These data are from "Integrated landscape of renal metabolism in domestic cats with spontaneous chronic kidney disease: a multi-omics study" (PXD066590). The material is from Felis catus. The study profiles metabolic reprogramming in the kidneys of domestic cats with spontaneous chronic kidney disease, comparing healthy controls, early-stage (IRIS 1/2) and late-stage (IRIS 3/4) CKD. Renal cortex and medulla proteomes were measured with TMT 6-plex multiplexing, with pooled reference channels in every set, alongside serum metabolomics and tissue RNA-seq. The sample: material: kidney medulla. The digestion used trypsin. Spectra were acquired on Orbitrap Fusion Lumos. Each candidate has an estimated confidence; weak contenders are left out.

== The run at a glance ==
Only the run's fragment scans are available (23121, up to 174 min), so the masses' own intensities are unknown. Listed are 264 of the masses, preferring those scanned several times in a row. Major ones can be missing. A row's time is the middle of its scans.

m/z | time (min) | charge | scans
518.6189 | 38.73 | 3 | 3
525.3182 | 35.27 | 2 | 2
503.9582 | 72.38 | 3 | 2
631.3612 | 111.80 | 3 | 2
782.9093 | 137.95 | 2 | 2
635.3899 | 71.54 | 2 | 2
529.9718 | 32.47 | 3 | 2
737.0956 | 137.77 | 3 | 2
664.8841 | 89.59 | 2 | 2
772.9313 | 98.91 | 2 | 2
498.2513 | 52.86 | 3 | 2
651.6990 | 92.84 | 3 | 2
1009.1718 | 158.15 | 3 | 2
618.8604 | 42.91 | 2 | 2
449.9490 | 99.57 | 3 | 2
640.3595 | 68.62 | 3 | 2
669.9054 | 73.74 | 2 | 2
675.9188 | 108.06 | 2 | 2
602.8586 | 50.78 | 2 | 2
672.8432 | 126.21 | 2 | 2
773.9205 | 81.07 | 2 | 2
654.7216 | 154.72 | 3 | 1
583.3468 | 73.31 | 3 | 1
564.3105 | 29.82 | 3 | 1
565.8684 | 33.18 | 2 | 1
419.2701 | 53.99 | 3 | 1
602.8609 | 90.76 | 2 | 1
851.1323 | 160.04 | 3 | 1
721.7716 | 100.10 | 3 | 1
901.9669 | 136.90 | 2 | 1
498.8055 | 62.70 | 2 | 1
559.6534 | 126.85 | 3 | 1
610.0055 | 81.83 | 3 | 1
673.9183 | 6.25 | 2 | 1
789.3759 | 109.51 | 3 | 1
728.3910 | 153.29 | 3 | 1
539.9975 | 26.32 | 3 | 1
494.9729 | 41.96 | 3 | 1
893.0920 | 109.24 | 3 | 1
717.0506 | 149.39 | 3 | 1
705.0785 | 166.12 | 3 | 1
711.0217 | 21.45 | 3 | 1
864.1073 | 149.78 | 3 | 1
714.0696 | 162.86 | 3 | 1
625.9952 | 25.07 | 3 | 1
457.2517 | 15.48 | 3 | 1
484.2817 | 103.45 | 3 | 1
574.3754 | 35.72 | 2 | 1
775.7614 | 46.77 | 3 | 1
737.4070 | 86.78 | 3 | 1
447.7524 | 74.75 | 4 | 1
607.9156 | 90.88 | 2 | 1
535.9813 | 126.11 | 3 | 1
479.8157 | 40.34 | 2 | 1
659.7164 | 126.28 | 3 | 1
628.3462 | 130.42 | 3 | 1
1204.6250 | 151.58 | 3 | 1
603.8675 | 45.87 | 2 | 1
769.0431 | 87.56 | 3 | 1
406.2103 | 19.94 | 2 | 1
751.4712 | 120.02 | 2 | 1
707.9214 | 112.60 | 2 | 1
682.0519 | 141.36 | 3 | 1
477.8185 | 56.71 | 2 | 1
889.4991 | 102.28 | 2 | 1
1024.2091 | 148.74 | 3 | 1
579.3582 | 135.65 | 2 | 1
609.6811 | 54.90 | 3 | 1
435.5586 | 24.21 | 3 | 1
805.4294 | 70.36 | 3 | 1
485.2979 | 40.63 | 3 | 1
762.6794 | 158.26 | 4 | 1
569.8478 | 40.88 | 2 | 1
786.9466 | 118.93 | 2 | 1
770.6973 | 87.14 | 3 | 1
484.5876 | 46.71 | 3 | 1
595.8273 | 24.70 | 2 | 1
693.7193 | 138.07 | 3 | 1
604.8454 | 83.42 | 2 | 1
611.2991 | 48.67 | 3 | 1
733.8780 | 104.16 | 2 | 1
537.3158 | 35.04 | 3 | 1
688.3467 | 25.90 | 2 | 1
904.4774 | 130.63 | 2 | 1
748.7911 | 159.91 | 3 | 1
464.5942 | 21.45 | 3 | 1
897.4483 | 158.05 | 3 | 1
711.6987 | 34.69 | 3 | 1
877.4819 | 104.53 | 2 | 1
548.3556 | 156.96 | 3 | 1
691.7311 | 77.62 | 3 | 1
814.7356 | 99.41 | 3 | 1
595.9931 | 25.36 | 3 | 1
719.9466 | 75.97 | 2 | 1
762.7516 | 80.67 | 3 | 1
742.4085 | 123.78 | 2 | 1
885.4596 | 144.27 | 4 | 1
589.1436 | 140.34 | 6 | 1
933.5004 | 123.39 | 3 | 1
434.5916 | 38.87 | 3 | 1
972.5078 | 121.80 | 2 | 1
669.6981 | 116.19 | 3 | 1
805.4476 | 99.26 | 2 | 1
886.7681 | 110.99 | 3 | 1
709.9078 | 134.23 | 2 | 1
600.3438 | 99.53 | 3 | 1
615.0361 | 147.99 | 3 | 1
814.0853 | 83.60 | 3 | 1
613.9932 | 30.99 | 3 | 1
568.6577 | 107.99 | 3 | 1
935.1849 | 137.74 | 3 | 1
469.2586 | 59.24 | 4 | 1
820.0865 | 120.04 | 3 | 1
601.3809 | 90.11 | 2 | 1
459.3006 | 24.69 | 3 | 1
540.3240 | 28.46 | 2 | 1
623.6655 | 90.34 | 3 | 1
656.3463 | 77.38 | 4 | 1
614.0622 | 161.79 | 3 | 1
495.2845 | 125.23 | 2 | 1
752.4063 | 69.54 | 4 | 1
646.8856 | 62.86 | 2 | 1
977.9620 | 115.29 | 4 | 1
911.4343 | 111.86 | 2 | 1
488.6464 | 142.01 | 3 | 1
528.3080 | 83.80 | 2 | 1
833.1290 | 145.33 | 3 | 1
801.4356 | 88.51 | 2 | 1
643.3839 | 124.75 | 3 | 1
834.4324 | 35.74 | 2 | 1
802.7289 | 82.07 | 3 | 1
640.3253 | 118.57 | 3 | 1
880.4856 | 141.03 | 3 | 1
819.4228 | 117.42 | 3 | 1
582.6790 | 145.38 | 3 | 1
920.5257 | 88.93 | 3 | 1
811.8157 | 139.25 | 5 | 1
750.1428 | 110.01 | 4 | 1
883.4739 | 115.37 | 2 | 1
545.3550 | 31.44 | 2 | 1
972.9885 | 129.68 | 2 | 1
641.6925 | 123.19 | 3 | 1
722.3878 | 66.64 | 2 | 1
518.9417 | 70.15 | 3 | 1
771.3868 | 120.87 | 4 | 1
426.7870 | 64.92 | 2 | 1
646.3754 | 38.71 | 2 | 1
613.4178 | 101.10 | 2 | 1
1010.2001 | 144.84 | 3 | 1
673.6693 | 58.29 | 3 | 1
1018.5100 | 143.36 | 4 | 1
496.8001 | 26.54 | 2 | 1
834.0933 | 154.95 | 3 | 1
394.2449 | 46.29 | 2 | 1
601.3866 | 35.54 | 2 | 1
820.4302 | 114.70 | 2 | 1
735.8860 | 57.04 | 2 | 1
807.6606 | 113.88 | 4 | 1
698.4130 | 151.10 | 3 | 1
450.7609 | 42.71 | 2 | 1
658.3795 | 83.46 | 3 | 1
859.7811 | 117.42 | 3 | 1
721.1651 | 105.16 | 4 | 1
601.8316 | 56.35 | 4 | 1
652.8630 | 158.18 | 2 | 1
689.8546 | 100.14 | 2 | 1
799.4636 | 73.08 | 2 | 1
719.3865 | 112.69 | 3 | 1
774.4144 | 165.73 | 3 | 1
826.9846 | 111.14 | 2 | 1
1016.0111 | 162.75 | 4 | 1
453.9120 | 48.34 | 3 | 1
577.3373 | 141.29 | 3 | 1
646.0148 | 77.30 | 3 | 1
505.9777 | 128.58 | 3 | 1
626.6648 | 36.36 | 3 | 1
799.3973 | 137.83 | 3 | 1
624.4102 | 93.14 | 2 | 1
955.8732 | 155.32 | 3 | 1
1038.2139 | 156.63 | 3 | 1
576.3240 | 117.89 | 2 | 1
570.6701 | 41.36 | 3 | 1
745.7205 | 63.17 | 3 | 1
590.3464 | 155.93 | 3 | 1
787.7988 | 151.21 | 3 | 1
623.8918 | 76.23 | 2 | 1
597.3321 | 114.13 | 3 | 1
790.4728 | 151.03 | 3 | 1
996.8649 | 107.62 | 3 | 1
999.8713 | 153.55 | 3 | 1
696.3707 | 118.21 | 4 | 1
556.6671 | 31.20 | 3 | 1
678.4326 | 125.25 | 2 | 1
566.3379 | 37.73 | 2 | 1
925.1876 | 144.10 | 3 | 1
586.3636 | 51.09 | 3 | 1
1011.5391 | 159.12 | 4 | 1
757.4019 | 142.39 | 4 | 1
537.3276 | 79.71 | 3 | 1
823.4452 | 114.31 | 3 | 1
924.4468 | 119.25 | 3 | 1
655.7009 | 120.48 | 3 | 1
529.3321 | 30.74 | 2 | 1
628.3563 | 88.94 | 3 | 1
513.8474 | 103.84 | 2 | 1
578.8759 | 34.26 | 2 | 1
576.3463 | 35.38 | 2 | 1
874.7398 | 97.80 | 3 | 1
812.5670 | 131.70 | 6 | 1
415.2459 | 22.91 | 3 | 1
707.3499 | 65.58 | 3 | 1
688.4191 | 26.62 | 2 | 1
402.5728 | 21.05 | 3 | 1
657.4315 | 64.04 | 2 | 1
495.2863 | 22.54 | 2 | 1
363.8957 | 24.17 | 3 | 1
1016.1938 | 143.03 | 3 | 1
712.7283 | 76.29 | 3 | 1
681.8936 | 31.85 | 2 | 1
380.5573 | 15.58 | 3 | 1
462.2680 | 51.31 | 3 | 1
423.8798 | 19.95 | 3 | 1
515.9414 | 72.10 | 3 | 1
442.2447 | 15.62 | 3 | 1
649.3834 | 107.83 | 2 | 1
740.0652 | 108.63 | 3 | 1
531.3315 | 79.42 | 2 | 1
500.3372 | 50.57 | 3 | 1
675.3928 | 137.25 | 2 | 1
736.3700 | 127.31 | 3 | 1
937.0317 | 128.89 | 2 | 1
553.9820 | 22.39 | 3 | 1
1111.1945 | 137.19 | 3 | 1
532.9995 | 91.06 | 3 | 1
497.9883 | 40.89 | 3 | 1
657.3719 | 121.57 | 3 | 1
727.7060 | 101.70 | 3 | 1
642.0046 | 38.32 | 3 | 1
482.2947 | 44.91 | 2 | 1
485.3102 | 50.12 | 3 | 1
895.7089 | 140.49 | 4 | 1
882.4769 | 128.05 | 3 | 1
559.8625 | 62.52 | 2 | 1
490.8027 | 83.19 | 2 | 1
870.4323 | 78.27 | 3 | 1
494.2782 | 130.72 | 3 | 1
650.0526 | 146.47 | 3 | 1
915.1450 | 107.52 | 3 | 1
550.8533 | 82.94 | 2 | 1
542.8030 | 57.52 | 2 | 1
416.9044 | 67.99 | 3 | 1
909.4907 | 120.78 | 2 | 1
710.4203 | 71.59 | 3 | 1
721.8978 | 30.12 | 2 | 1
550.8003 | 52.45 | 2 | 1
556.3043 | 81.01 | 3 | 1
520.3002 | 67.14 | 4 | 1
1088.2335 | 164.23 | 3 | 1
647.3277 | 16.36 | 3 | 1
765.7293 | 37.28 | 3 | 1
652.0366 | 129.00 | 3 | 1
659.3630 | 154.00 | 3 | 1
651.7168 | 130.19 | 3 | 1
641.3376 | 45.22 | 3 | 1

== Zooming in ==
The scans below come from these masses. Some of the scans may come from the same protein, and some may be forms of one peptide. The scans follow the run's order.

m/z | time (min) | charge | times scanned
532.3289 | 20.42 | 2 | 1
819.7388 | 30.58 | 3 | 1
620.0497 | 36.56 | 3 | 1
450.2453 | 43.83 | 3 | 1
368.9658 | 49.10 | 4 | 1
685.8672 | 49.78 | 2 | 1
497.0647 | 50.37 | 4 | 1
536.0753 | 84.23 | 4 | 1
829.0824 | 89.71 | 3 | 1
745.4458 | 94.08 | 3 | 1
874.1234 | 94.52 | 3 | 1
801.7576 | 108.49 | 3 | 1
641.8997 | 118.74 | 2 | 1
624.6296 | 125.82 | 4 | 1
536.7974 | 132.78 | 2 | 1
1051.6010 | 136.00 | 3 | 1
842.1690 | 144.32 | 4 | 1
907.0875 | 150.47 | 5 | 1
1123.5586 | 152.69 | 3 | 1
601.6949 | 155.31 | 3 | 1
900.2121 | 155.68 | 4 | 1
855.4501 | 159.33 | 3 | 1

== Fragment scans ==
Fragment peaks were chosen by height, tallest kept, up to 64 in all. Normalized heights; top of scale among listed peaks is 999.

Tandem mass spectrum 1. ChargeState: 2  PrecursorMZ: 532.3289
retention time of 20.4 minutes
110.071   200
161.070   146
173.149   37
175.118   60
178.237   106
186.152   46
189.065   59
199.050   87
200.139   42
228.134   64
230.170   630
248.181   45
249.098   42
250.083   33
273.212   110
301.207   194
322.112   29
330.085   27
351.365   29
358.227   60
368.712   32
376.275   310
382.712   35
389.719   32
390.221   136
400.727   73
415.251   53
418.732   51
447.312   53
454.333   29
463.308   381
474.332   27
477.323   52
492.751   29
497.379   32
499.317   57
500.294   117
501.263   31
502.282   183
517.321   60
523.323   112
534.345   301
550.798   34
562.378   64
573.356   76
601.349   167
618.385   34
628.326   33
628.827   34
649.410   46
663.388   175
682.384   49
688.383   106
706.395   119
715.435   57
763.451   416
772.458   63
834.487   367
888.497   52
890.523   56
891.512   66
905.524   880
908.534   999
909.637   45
Ranking:
* (tmt)-AGGSVSK(tmt) (confidence 99%)
Explained peaks:
230.17 → intact tag
273.21 → a1
301.21 → b1
358.23 → b2
376.28 → y1
415.25 → b3
463.31 → y2
502.28 → b4
523.32 → parent-H2O++
562.38 → y3
573.36 → a5
601.35 → b5
649.41 → y4
688.38 → b6
763.45 → y6

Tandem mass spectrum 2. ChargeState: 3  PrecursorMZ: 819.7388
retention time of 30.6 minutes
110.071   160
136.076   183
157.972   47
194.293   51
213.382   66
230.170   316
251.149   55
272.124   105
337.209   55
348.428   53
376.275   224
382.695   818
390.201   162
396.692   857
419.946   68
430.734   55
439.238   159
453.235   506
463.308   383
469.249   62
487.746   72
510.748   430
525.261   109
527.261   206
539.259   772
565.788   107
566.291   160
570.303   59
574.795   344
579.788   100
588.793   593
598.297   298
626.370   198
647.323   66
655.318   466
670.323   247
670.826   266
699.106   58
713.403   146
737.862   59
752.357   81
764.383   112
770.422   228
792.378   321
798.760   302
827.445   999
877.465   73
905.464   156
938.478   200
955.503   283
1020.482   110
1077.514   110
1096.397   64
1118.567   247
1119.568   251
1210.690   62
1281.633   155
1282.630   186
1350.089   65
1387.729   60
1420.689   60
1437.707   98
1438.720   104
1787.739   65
Ranking:
* (tmt)-C(cam)HAGHLN(deam)GVYYQGGSYSK(tmt) (confidence 99%)
Explained peaks:
110.07 → imm(H)
136.08 → imm(Y)
230.17 → intact tag
251.15 → int. HL
272.12 → int. N(deam)GV
376.28 → y1
390.20 → b1
396.69 → b5++
453.24 → b6++
463.31 → y2
469.25 → y7-H2O++
510.75 → b7++
527.26 → b2
539.26 → b8++
570.30 → a3
579.79 → b9-H2O++
588.79 → b9++
598.30 → b3
626.37 → y3
655.32 → b4
670.32 → b10++
670.83 → b10++ isotope
713.40 → y4
764.38 → a5
770.42 → y5
792.38 → b5
827.45 → y6
877.47 → a6
905.46 → b6
938.48 → y7-NH3
955.50 → y7
1020.48 → b7
1077.51 → b8
1118.57 → y8
1119.57 → y8 isotope
1281.63 → y9
1282.63 → y9 isotope
1420.69 → y11-NH3

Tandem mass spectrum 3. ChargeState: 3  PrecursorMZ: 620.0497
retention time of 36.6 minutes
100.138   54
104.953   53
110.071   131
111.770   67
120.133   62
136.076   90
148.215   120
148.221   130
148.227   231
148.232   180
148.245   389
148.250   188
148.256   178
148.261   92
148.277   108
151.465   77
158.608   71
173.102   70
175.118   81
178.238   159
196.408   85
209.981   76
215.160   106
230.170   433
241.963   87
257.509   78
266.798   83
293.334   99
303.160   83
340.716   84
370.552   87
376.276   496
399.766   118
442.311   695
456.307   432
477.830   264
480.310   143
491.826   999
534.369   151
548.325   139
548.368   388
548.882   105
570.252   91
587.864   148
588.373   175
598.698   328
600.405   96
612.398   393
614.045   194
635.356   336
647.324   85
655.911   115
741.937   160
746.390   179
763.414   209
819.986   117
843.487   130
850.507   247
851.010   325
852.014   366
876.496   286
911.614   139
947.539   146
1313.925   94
Ranking:
* (tmt)-K(tmt)GPGLAIQSGDK(tmt) (confidence 99%)
Explained peaks:
230.17 → intact tag
376.28 → y1
399.77 → b4++
456.31 → b5++
491.83 → b6++
548.33 → y3
548.37 → b7++
612.40 → b8++
614.05 → parent-H2O+++
635.36 → y4
655.91 → b9++
741.94 → b11++
746.39 → y5-NH3
763.41 → y5
876.50 → y6
911.61 → b5
947.54 → y7

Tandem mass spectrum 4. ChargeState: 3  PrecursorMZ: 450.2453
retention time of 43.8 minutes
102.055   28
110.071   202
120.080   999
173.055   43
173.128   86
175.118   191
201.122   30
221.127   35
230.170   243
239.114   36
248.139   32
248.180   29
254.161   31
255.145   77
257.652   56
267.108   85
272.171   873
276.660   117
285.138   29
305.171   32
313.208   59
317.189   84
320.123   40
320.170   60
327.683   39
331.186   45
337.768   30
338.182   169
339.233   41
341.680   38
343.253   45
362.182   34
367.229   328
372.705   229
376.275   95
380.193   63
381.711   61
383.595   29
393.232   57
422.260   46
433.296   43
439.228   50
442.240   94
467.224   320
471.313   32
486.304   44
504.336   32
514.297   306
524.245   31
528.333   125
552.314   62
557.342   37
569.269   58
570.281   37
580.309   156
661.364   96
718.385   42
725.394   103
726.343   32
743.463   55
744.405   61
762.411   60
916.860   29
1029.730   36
Ranking:
* (tmt)-HFFTVTDPR (confidence 99%)
Explained peaks:
110.07 → imm(H)
120.08 → imm(F)
173.13 → int. TV-CO
175.12 → y1
201.12 → int. TV
230.17 → intact tag
254.16 → y2-H2O
255.15 → y2-NH3
257.65 → b2++
272.17 → y2
331.19 → b3++
339.23 → a1
367.23 → b1
372.71 → b4-H2O++
381.71 → b4++
486.30 → a2
514.30 → b2
661.36 → b3
744.41 → b4-H2O
762.41 → b4

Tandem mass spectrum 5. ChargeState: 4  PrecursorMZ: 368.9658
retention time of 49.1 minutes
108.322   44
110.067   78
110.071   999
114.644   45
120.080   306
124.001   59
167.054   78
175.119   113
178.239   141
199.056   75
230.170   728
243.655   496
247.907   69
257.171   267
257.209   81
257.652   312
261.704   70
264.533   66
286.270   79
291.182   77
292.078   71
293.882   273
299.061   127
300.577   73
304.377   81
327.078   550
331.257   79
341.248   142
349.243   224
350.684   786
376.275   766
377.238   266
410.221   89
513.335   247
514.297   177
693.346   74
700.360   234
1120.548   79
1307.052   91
Ranking:
* (tmt)-FHADFIHK(tmt) (confidence 99%)
Explained peaks:
110.07 → imm(H)
120.08 → imm(F)
230.17 → intact tag
257.17 → y2++
257.65 → b2++
349.24 → a1
350.68 → b4++
376.28 → y1
377.24 → b1
513.34 → y2
514.30 → b2
700.36 → b4

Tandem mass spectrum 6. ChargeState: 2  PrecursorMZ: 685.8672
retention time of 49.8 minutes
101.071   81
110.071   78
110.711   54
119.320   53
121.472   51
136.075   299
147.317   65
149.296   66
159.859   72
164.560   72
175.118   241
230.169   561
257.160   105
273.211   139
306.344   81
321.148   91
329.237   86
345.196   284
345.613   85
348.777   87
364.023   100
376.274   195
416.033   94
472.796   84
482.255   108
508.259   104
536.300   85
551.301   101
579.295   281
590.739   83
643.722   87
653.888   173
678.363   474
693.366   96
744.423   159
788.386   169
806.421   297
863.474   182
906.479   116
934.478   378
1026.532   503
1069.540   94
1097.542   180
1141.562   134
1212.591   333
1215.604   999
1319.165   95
Ranking:
* (tmt)-DYAVQQYVR (confidence 99%)
Explained peaks:
101.07 → imm(Q)
136.08 → imm(Y)
175.12 → y1
230.17 → intact tag
257.16 → y2-NH3
345.20 → b1
508.26 → b2
551.30 → a3
579.30 → b3
678.36 → b4
693.37 → y5
806.42 → b5
863.47 → y7
906.48 → a6
934.48 → b6
1026.53 → y8
1069.54 → a7
1097.54 → b7

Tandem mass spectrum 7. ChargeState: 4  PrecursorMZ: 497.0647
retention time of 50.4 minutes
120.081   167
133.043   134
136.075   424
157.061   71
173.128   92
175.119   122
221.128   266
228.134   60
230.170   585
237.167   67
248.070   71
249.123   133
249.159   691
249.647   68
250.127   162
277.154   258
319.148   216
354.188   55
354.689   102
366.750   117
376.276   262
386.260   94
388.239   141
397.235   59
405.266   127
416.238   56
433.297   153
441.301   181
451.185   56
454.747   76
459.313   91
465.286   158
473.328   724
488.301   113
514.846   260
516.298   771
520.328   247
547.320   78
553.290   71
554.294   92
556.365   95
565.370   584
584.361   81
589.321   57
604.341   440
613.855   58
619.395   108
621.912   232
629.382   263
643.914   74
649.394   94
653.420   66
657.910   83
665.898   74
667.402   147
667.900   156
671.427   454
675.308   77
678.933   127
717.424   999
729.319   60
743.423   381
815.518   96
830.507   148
Ranking:
* (tmt)-ASQLNITK(tmt)PTPK(tmt) (confidence 99%)
Explained peaks:
230.17 → intact tag
237.17 → y2++
376.28 → y1
388.24 → b2
473.33 → y2
488.30 → a3
514.85 → y5++
516.30 → b3
556.37 → y3-H2O
565.37 → y6++
621.91 → y7++
629.38 → b4
649.39 → b8-NH3++
653.42 → y4-H2O
657.91 → b8++
671.43 → y4
678.93 → y8++
743.42 → b5

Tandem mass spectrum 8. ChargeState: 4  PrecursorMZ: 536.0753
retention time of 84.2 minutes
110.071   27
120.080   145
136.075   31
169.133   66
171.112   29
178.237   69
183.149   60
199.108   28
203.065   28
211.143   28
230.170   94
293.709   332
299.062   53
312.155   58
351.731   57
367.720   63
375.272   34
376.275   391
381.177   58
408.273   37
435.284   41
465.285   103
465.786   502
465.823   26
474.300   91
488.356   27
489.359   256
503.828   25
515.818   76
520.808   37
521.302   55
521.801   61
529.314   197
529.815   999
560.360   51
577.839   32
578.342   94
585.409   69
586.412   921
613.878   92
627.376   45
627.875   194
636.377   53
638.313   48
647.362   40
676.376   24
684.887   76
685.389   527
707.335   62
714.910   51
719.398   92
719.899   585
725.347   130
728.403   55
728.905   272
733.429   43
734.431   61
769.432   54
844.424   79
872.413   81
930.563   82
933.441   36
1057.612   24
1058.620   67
Ranking:
* (tmt)-K(tmt)DLDQPVDSVPLK(tmt) (confidence 99%)
Explained peaks:
183.15 → int. PL-CO
203.07 → int. DS
211.14 → int. PL
230.17 → intact tag
293.71 → y3++
312.16 → int. PVD
351.73 → b2++
376.28 → y1
408.27 → b3++
465.79 → b4++
489.36 → y2
520.81 → b5-H2O++
521.30 → b5-NH3++
521.80 → b5-NH3++ isotope
529.82 → b5++
578.34 → b6++
586.41 → y3
627.88 → b7++
685.39 → b8++
719.90 → b9-H2O++
728.91 → b9++
769.43 → b10-H2O++
930.56 → b4
1058.62 → b5

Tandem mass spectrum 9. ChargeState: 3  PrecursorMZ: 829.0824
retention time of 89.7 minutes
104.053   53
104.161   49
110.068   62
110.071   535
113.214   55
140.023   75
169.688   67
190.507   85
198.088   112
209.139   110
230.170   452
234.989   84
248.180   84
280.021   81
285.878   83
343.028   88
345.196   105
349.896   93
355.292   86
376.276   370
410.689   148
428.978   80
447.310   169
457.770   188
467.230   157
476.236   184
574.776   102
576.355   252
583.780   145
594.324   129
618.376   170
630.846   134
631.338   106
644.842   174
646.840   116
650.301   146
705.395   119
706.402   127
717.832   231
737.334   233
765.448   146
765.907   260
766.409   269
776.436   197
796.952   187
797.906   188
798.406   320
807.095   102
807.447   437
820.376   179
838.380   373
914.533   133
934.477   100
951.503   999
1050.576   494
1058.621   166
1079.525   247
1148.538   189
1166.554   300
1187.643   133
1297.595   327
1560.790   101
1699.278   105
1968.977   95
Ranking:
* (tmt)-DSSMSTIQSMHVGEFNQK(tmt) with an M+1 precursor (confidence 99%)
Explained peaks:
104.05 → imm(M)
110.07 → imm(H)
230.17 → intact tag
345.20 → b1
376.28 → y1
594.32 → y8++
618.38 → y3
650.30 → b4
717.83 → b11++
737.33 → b5
765.45 → y4
820.38 → b6-H2O
838.38 → b6
934.48 → y6-NH3
951.50 → y6
1050.58 → y7
1079.53 → b8
1148.54 → b9-H2O
1166.55 → b9
1187.64 → y8
1297.60 → b10

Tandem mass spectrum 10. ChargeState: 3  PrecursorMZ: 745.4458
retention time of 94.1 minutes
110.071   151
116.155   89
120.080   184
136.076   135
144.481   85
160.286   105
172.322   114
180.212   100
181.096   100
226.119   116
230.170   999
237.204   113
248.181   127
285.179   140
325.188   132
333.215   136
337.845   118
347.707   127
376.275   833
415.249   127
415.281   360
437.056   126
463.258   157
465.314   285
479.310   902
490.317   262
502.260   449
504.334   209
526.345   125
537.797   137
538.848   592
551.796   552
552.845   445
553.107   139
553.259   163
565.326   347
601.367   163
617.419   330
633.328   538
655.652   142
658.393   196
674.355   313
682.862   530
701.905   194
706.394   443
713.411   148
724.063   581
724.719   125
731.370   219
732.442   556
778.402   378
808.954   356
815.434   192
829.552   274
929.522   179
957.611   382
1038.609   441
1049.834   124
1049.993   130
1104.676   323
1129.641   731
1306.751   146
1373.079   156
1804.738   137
Ranking:
* (tmt)-K(tmt)LEQFPGGSVDLQK(tmt) with an M+1 precursor (confidence 99%)
Explained peaks:
120.08 → imm(F)
230.17 → intact tag
376.28 → y1
415.28 → b3++
479.31 → b4++
504.33 → y2
552.85 → b5++
565.33 → y9++
601.37 → b6++
617.42 → y3
658.39 → b8++
701.91 → b9++
732.44 → y4
808.95 → b11++
815.43 → y13-NH3++
829.55 → b3
929.52 → b13++
957.61 → b4
1104.68 → b5
1129.64 → y9

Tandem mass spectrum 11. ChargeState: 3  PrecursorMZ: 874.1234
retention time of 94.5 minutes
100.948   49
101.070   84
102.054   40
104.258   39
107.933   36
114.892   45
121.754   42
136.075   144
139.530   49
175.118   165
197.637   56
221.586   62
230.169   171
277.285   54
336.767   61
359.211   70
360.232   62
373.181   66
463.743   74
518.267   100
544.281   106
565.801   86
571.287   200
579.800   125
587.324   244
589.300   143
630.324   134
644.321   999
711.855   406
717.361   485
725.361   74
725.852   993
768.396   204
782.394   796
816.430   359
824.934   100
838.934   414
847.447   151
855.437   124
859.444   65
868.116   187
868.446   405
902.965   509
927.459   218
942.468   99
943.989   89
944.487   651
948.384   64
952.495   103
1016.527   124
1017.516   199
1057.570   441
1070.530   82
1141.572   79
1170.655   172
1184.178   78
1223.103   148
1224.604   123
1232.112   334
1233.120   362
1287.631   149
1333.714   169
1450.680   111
Ranking:
* (tmt)-ELDRESQAEYLLQVQAQNTR (confidence 99%)
Explained peaks:
101.07 → imm(Q)
102.05 → imm(E)
136.08 → imm(Y)
175.12 → y1
230.17 → intact tag
359.21 → b1
373.18 → y3-NH3
463.74 → y8-H2O++
518.27 → y4
544.28 → b7++
571.29 → y5-H2O
579.80 → b8++
587.32 → b3
589.30 → y5
644.32 → b9++
717.36 → y6
725.85 → b10++
782.39 → b11++
816.43 → y7
838.93 → b12++
855.44 → b5-NH3
868.12 → parent-H2O+++
868.45 → parent-NH3+++
902.97 → b13++
927.46 → y8-NH3
942.47 → b6-NH3
943.99 → b14-NH3++
944.49 → y8
952.50 → b14++
1016.53 → b15++
1017.52 → y17++
1057.57 → y9
1070.53 → b7-NH3
1141.57 → b8-NH3
1170.66 → y10
1287.63 → b9
1333.71 → y11

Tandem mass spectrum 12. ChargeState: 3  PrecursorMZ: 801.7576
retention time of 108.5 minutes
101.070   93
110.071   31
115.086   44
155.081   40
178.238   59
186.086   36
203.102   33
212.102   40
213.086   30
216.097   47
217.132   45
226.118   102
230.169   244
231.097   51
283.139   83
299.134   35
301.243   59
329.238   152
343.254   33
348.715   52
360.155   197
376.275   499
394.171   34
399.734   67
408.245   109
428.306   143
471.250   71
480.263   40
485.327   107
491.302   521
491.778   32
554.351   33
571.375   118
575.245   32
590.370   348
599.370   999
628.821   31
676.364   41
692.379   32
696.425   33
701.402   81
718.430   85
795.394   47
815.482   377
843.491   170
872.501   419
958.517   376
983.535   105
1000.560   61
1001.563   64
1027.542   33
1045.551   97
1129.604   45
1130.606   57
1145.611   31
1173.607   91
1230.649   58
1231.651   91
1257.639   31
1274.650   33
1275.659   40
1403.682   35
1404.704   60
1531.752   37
Ranking:
* (tmt)-VVGNPFDSQTEQGPQVDK(tmt) (confidence 99%)
Explained peaks:
101.07 → imm(Q)
155.08 → int. GP
186.09 → int. QG
203.10 → int. TE-CO
212.10 → int. NP
213.09 → int. TE-H2O
216.10 → int. SQ
226.12 → int. PQ
230.17 → intact tag
231.10 → int. TE
283.14 → int. QGP
301.24 → a1
329.24 → b1
360.16 → int. PFD
376.28 → y1
399.73 → y5-NH3++
408.25 → y5++
428.31 → b2
485.33 → b3
491.30 → y2
491.78 → y7-H2O++
571.38 → a4
575.25 → int. PFDSQ
590.37 → y3
599.37 → b4
696.43 → b5
701.40 → y4-NH3
718.43 → y4
815.48 → y5
843.49 → b6
872.50 → y6
958.52 → b7
983.54 → y7-NH3
1000.56 → y7
1001.56 → y7 isotope
1027.54 → b8-H2O
1045.55 → b8
1129.60 → y8
1130.61 → y8 isotope
1145.61 → a9
1173.61 → b9
1230.65 → y9
1257.64 → b10-NH3
1274.65 → b10
1275.66 → b10 isotope
1531.75 → b12

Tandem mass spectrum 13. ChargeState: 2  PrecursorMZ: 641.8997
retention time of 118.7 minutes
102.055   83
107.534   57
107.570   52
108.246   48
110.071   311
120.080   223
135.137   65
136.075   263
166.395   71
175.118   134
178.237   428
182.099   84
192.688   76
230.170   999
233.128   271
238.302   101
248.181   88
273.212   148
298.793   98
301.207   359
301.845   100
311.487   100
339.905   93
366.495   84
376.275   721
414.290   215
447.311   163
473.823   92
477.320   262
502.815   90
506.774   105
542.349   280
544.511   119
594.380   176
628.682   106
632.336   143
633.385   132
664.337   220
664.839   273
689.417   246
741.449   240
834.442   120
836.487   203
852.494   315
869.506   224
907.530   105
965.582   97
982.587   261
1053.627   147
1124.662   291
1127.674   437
Ranking:
* (tmt)-ALQFFAK(tmt) (confidence 99%)
Explained peaks:
120.08 → imm(F)
230.17 → intact tag
273.21 → a1
301.21 → b1
376.28 → y1
414.29 → b2
447.31 → y2
542.35 → b3
594.38 → y3
633.39 → parent-NH3++
689.42 → b4
741.45 → y4
836.49 → b5
869.51 → y5
907.53 → b6
982.59 → y6

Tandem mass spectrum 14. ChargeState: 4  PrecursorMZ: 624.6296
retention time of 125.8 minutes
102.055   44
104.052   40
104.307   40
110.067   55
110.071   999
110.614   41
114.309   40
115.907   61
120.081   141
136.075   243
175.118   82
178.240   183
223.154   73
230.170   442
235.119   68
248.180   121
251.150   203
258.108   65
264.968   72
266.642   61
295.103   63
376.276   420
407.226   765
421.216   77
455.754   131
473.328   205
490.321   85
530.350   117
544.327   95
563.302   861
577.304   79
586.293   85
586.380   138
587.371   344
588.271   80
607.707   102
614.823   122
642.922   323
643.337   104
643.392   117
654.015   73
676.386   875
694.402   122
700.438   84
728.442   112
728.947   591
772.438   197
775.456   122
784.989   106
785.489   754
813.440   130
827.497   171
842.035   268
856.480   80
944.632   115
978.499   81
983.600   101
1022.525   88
Ranking:
* (tmt)-FADIHIIGDINIK(tmt)PNK(tmt) (confidence 99%)
Explained peaks:
110.07 → imm(H)
120.08 → imm(F)
223.15 → int. IH-CO
230.17 → intact tag
251.15 → int. IH
376.28 → y1
407.23 → b5++
490.32 → y2
563.30 → b3
586.38 → y6++
587.37 → y3
642.92 → y7++
676.39 → b4
700.44 → y8++
728.95 → y9++
785.49 → y10++
813.44 → b5
842.04 → y11++
944.63 → y4

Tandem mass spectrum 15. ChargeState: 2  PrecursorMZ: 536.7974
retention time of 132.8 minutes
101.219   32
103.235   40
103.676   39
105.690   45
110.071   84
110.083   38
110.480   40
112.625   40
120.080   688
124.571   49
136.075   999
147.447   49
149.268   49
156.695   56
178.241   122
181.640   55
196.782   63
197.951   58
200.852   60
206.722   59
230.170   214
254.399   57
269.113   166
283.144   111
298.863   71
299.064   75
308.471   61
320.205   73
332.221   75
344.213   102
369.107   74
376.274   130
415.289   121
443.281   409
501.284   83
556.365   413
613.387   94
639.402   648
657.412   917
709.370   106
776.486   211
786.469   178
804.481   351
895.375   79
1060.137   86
Ranking:
* (tmt)-NVLTFYS (confidence 95%)
Explained peaks:
120.08 → imm(F)
136.08 → imm(Y)
230.17 → intact tag
269.11 → y2
344.21 → b1
415.29 → a2
443.28 → b2
556.37 → b3
639.40 → b4-H2O
657.41 → b4
776.49 → a5
786.47 → b5-H2O
804.48 → b5

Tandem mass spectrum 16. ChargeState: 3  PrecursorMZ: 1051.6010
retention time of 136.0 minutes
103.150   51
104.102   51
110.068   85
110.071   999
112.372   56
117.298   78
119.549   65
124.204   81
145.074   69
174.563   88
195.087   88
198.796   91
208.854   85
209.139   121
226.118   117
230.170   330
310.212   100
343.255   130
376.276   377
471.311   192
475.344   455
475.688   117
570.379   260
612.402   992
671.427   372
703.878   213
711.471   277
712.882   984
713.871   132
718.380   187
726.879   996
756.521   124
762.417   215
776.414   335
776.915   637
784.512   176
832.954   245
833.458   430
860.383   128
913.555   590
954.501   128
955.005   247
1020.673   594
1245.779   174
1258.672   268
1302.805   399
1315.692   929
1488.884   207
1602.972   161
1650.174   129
Ranking:
* (tmt)-LQVTLETEDGHVLWGPQPVLVHVK(tmt) (confidence 99%)
Explained peaks:
110.07 → imm(H)
195.09 → int. GH
226.12 → int. PQ
230.17 → intact tag
310.21 → int. PVL
343.26 → b1
376.28 → y1
471.31 → b2
475.34 → y2
570.38 → b3
612.40 → y3
671.43 → b4
711.47 → y4
726.88 → b11++
756.52 → a5
776.41 → b12++
784.51 → b5
832.95 → b13++
833.46 → b13++ isotope
913.56 → b6
954.50 → b15++
955.01 → b15++ isotope
1020.67 → y7
1245.78 → y9
1258.67 → b9
1302.81 → y10
1315.69 → b10
1488.88 → y11

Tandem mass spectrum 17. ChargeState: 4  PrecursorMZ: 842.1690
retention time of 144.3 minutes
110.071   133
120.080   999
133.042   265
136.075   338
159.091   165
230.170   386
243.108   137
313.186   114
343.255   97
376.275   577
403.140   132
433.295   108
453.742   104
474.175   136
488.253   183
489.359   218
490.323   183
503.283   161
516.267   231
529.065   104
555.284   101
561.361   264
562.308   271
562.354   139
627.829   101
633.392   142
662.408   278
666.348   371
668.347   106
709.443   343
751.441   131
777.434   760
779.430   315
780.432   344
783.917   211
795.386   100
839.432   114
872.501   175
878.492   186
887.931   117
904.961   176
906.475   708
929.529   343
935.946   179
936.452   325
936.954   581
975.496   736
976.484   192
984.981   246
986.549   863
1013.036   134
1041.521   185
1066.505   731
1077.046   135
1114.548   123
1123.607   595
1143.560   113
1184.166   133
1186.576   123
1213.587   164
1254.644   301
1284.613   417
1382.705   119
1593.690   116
Ranking:
* (tmt)-LFATDEC(cam)FAIC(cam)NQALQMHGGYGYLK(tmt) (confidence 99%)
Explained peaks:
110.07 → imm(H)
120.08 → imm(F)
133.04 → imm(C(cam))
136.08 → imm(Y)
230.17 → intact tag
243.11 → int. NQ
313.19 → int. QAL
343.26 → b1
376.28 → y1
403.14 → int. C(cam)NQ
474.18 → int. C(cam)NQA
489.36 → y2
490.32 → b2
561.36 → b3
562.31 → y8++
627.83 → y9++
662.41 → b4
709.44 → y4
777.43 → b5
783.92 → y12++
839.43 → y13-NH3++
872.50 → y5
904.96 → y14++
906.48 → b6
929.53 → y6
984.98 → y15++
986.55 → y7
1041.52 → y16++
1066.51 → b7
1077.05 → y17++
1123.61 → y8
1213.59 → b8
1254.64 → y9
1284.61 → b9
1382.71 → y10

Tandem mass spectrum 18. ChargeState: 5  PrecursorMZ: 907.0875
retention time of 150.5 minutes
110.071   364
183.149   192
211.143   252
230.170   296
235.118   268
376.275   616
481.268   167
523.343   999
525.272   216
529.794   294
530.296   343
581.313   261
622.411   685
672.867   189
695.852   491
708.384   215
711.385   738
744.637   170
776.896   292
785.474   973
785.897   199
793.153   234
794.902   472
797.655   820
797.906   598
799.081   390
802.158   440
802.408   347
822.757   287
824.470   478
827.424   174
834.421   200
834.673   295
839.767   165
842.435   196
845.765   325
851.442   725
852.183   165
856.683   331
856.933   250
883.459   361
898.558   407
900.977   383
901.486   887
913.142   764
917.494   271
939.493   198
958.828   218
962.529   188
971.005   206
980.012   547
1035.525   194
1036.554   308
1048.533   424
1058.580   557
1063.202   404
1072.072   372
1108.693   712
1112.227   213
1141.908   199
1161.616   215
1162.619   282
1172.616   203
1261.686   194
Ranking:
* (tmt)-VMDRPGNYVEPTIVTGLAHDASIAHTETFAPILYVFK(tmt) (confidence 99%)
Explained peaks:
110.07 → imm(H)
183.15 → int. PI-CO
211.14 → int. PI
230.17 → intact tag
376.28 → y1
523.34 → y2
622.41 → y3
695.85 → b10++
785.47 → y4
785.90 → b12-H2O++
794.90 → b12++
799.08 → b20+++
822.76 → b21+++
842.44 → b13-H2O++
851.44 → b13++
898.56 → y5
900.98 → b14++
913.14 → b24+++
958.83 → b25+++
971.01 → b16-H2O++
980.01 → b16++
1035.53 → b27+++
1036.55 → b17++
1072.07 → b18++
1108.69 → y7
1141.91 → b30+++
Probable co-eluting peptide: (tmt)-LMNESLMLVTALNPHIGYDK(tmt), 3+, precursor 906.50. Ions: y4 711.39, y5 824.47, b6 917.49, b7 1048.53, y7 1058.58, b8 1161.62, y8 1172.62

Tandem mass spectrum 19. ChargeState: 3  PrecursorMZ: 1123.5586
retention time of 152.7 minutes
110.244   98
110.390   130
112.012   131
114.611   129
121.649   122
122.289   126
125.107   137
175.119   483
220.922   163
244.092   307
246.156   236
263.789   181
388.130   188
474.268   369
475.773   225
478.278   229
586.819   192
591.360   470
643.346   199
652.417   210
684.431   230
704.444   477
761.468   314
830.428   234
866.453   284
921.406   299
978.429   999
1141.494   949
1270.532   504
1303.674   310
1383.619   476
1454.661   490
Ranking:
* VLGAHILGPGAGEMINEAALALEYGASC(cam)EDIAR (confidence 99%)
Explained peaks:
175.12 → y1
244.09 → int. NE
246.16 → y2
474.27 → y4
478.28 → b5
586.82 → b13++
591.36 → b6
643.35 → b14-H2O++
704.44 → b7
761.47 → b8
830.43 → b17++
921.41 → y8
978.43 → y9
1141.49 → y10
1270.53 → y11
1303.67 → b14
1383.62 → y12
1454.66 → y13

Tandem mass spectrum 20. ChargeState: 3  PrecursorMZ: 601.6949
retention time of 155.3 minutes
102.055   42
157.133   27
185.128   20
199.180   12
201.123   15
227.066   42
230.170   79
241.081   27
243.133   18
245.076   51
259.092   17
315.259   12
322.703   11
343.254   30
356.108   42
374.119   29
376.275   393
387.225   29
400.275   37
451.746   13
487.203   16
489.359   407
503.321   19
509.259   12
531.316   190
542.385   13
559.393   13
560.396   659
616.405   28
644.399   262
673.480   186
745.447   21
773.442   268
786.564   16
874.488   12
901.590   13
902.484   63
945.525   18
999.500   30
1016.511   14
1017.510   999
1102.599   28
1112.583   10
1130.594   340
Ranking:
* (tmt)-LGMLEEDLIALK(tmt) (confidence 99%)
Explained peaks:
102.06 → imm(E)
157.13 → int. IA-CO
185.13 → int. IA
227.07 → int. ED-H2O
230.17 → intact tag
241.08 → int. EE-H2O
243.13 → int. LE
245.08 → int. ED
259.09 → int. EE
315.26 → a1
343.25 → b1
356.11 → int. EED-H2O
374.12 → int. EED
376.28 → y1
400.28 → b2
487.20 → int. LEED
489.36 → y2
503.32 → a3
531.32 → b3
542.39 → y3-H2O
560.40 → y3
616.41 → a4
644.40 → b4
673.48 → y4
745.45 → a5
773.44 → b5
786.56 → y5
874.49 → a6
901.59 → y6
902.48 → b6
999.50 → b7-H2O
1017.51 → b7
1102.60 → a8
1112.58 → b8-H2O
1130.59 → b8

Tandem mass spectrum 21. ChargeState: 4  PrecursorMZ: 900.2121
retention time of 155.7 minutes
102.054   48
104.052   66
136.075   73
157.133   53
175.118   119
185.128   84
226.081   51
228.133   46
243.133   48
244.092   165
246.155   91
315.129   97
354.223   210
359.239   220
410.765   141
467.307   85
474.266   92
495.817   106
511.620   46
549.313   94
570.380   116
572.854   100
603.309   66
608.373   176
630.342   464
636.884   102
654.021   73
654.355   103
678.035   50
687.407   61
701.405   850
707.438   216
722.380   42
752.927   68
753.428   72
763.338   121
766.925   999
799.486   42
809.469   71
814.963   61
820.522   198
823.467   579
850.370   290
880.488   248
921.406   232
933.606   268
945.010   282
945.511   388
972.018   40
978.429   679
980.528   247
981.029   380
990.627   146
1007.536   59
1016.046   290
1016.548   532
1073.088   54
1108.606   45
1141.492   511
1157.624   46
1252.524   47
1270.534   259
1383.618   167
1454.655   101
Against scan 19, the neutral mass is about 229.17 Da heavier. The peaks in common include that scan's y2, y4, y8, y9, y10, y11, y12 and y13. Moved by the same mass, divided by the ion's charge: that scan's b5 to 707.44, b6 to 820.52, b7 to 933.61, b8 to 990.63, b13++ to 701.41.
Ranking:
* (tmt)-VLGAHILGPGAGEMINEAALALEYGASC(cam)EDIAR (confidence 99%)
Explained peaks:
102.05 → imm(E)
104.05 → imm(M)
136.08 → imm(Y)
157.13 → int. AL-CO
175.12 → y1
185.13 → int. AL
226.08 → int. NE-H2O
228.13 → int. IN
243.13 → int. LE
244.09 → int. NE
246.16 → y2
315.13 → int. NEA
354.22 → b5++
359.24 → y3
410.77 → b6++
467.31 → b7++
474.27 → y4
495.82 → b8++
570.38 → b4
572.85 → b10++
603.31 → y5
608.37 → b11++
636.88 → b12++
701.41 → b13++
707.44 → b5
763.34 → y6
766.93 → b14++
820.52 → b6
823.47 → b15++
850.37 → y7
880.49 → b16++
921.41 → y8
933.61 → b7
945.01 → b17++
945.51 → b17++ isotope
972.02 → b18-NH3++
978.43 → y9
980.53 → b18++
981.03 → b18++ isotope
990.63 → b8
1007.54 → b19-NH3++
1016.05 → b19++
1016.55 → b19++ isotope
1141.49 → y10
1252.52 → y11-H2O
1270.53 → y11
1383.62 → y12
1454.66 → y13

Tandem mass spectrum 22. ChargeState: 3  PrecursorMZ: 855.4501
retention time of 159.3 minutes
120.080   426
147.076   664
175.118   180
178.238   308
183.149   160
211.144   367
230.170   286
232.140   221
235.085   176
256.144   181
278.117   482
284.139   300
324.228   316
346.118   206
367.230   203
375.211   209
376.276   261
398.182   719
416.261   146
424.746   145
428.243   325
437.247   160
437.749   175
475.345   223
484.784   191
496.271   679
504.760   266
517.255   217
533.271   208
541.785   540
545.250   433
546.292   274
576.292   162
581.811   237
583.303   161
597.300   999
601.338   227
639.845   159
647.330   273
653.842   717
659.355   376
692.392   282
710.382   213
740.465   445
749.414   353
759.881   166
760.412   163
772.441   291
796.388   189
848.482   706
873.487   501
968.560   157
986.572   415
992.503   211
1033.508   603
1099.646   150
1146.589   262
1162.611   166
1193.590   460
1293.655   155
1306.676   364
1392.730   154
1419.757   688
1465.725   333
Ranking:
* (tmt)-HEPVGVC(cam)GQIIPWNFPLLMQ (confidence 99%)
Explained peaks:
120.08 → imm(F)
147.08 → y1
183.15 → int. IP-CO
211.14 → int. IP
230.17 → intact tag
256.14 → int. PW-CO
278.12 → y2
284.14 → int. PW
324.23 → int. IIP
346.12 → int. C(cam)GQ
367.23 → b1
375.21 → b5++
398.18 → int. PWN
424.75 → b6++
496.27 → b2
504.76 → b7++
533.27 → b8++
545.25 → int. PWNF
597.30 → b9++
601.34 → y5
653.84 → b10++
692.39 → b4
710.38 → b11++
749.41 → b5
848.48 → b6
1193.59 → b9
1306.68 → b10
1419.76 → b11

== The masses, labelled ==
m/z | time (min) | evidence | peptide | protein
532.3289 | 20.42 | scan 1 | (tmt)-AGGSVSK(tmt) | FIS1
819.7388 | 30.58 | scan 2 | (tmt)-C(cam)HAGHLN(deam)GVYYQGGSYSK(tmt) | FGG
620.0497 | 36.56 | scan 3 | (tmt)-K(tmt)GPGLAIQSGDK(tmt) | RBM14
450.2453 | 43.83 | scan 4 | (tmt)-HFFTVTDPR | SFXN1
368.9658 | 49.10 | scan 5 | (tmt)-FHADFIHK(tmt) | BPHL
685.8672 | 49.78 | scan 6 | (tmt)-DYAVQQYVR | ACAD8
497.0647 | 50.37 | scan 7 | (tmt)-ASQLNITK(tmt)PTPK(tmt) | SLC12A1
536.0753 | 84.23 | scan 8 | (tmt)-K(tmt)DLDQPVDSVPLK(tmt) | CDH16
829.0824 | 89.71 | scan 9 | (tmt)-DSSMSTIQSMHVGEFNQK(tmt) with an M+1 precursor | SLC12A1
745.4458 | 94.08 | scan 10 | (tmt)-K(tmt)LEQFPGGSVDLQK(tmt) with an M+1 precursor | ECHDC1
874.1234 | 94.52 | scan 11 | (tmt)-ELDRESQAEYLLQVQAQNTR | CDH16
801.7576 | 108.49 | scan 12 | (tmt)-VVGNPFDSQTEQGPQVDK(tmt) | ALDH2
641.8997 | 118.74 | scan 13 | (tmt)-ALQFFAK(tmt) | SLC12A1
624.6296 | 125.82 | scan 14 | (tmt)-FADIHIIGDINIK(tmt)PNK(tmt) | SLC12A1
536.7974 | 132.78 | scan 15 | (tmt)-NVLTFYS | SLC12A1
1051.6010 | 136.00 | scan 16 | (tmt)-LQVTLETEDGHVLWGPQPVLVHVK(tmt) | CDH16
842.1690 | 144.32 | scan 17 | (tmt)-LFATDEC(cam)FAIC(cam)NQALQMHGGYGYLK(tmt) | ACAD8
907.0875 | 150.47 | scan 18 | (tmt)-VMDRPGNYVEPTIVTGLAHDASIAHTETFAPILYVFK(tmt) | ALDH7A1
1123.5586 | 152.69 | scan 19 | VLGAHILGPGAGEMINEAALALEYGASC(cam)EDIAR | DLD
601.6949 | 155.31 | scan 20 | (tmt)-LGMLEEDLIALK(tmt) | HIBCH
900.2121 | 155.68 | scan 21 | (tmt)-VLGAHILGPGAGEMINEAALALEYGASC(cam)EDIAR | DLD
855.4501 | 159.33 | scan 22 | (tmt)-HEPVGVC(cam)GQIIPWNFPLLMQ | ALDH2

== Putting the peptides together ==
- Scans 6 and 17: 2 peptides of Acyl-CoA dehydrogenase family member 8 (ACAD8, A0ABI7XAX1). These scans cover residues 356-389 of its 415 residues.
- Scans 7, 9, 13, 14 and 15: 5 peptides of Solute carrier family 12 member 1 (SLC12A1, A0ABI7XXG8). These scans cover residues 563-569, 897-908, 910-927, 1003-1018 and 1126-1132 of its 1132 residues.
- Scans 8, 11 and 16: 3 peptides of Cadherin domain-containing protein (CDH16, A0ABI7W4K3). These scans cover residues 94-117, 293-312 and 814-826 of its 829 residues.
- Scans 12 and 22: 2 peptides of Aldehyde dehydrogenase domain-containing protein (ALDH2, A0ABI8ADG5). These scans cover residues 173-192 and 347-364 of its 596 residues.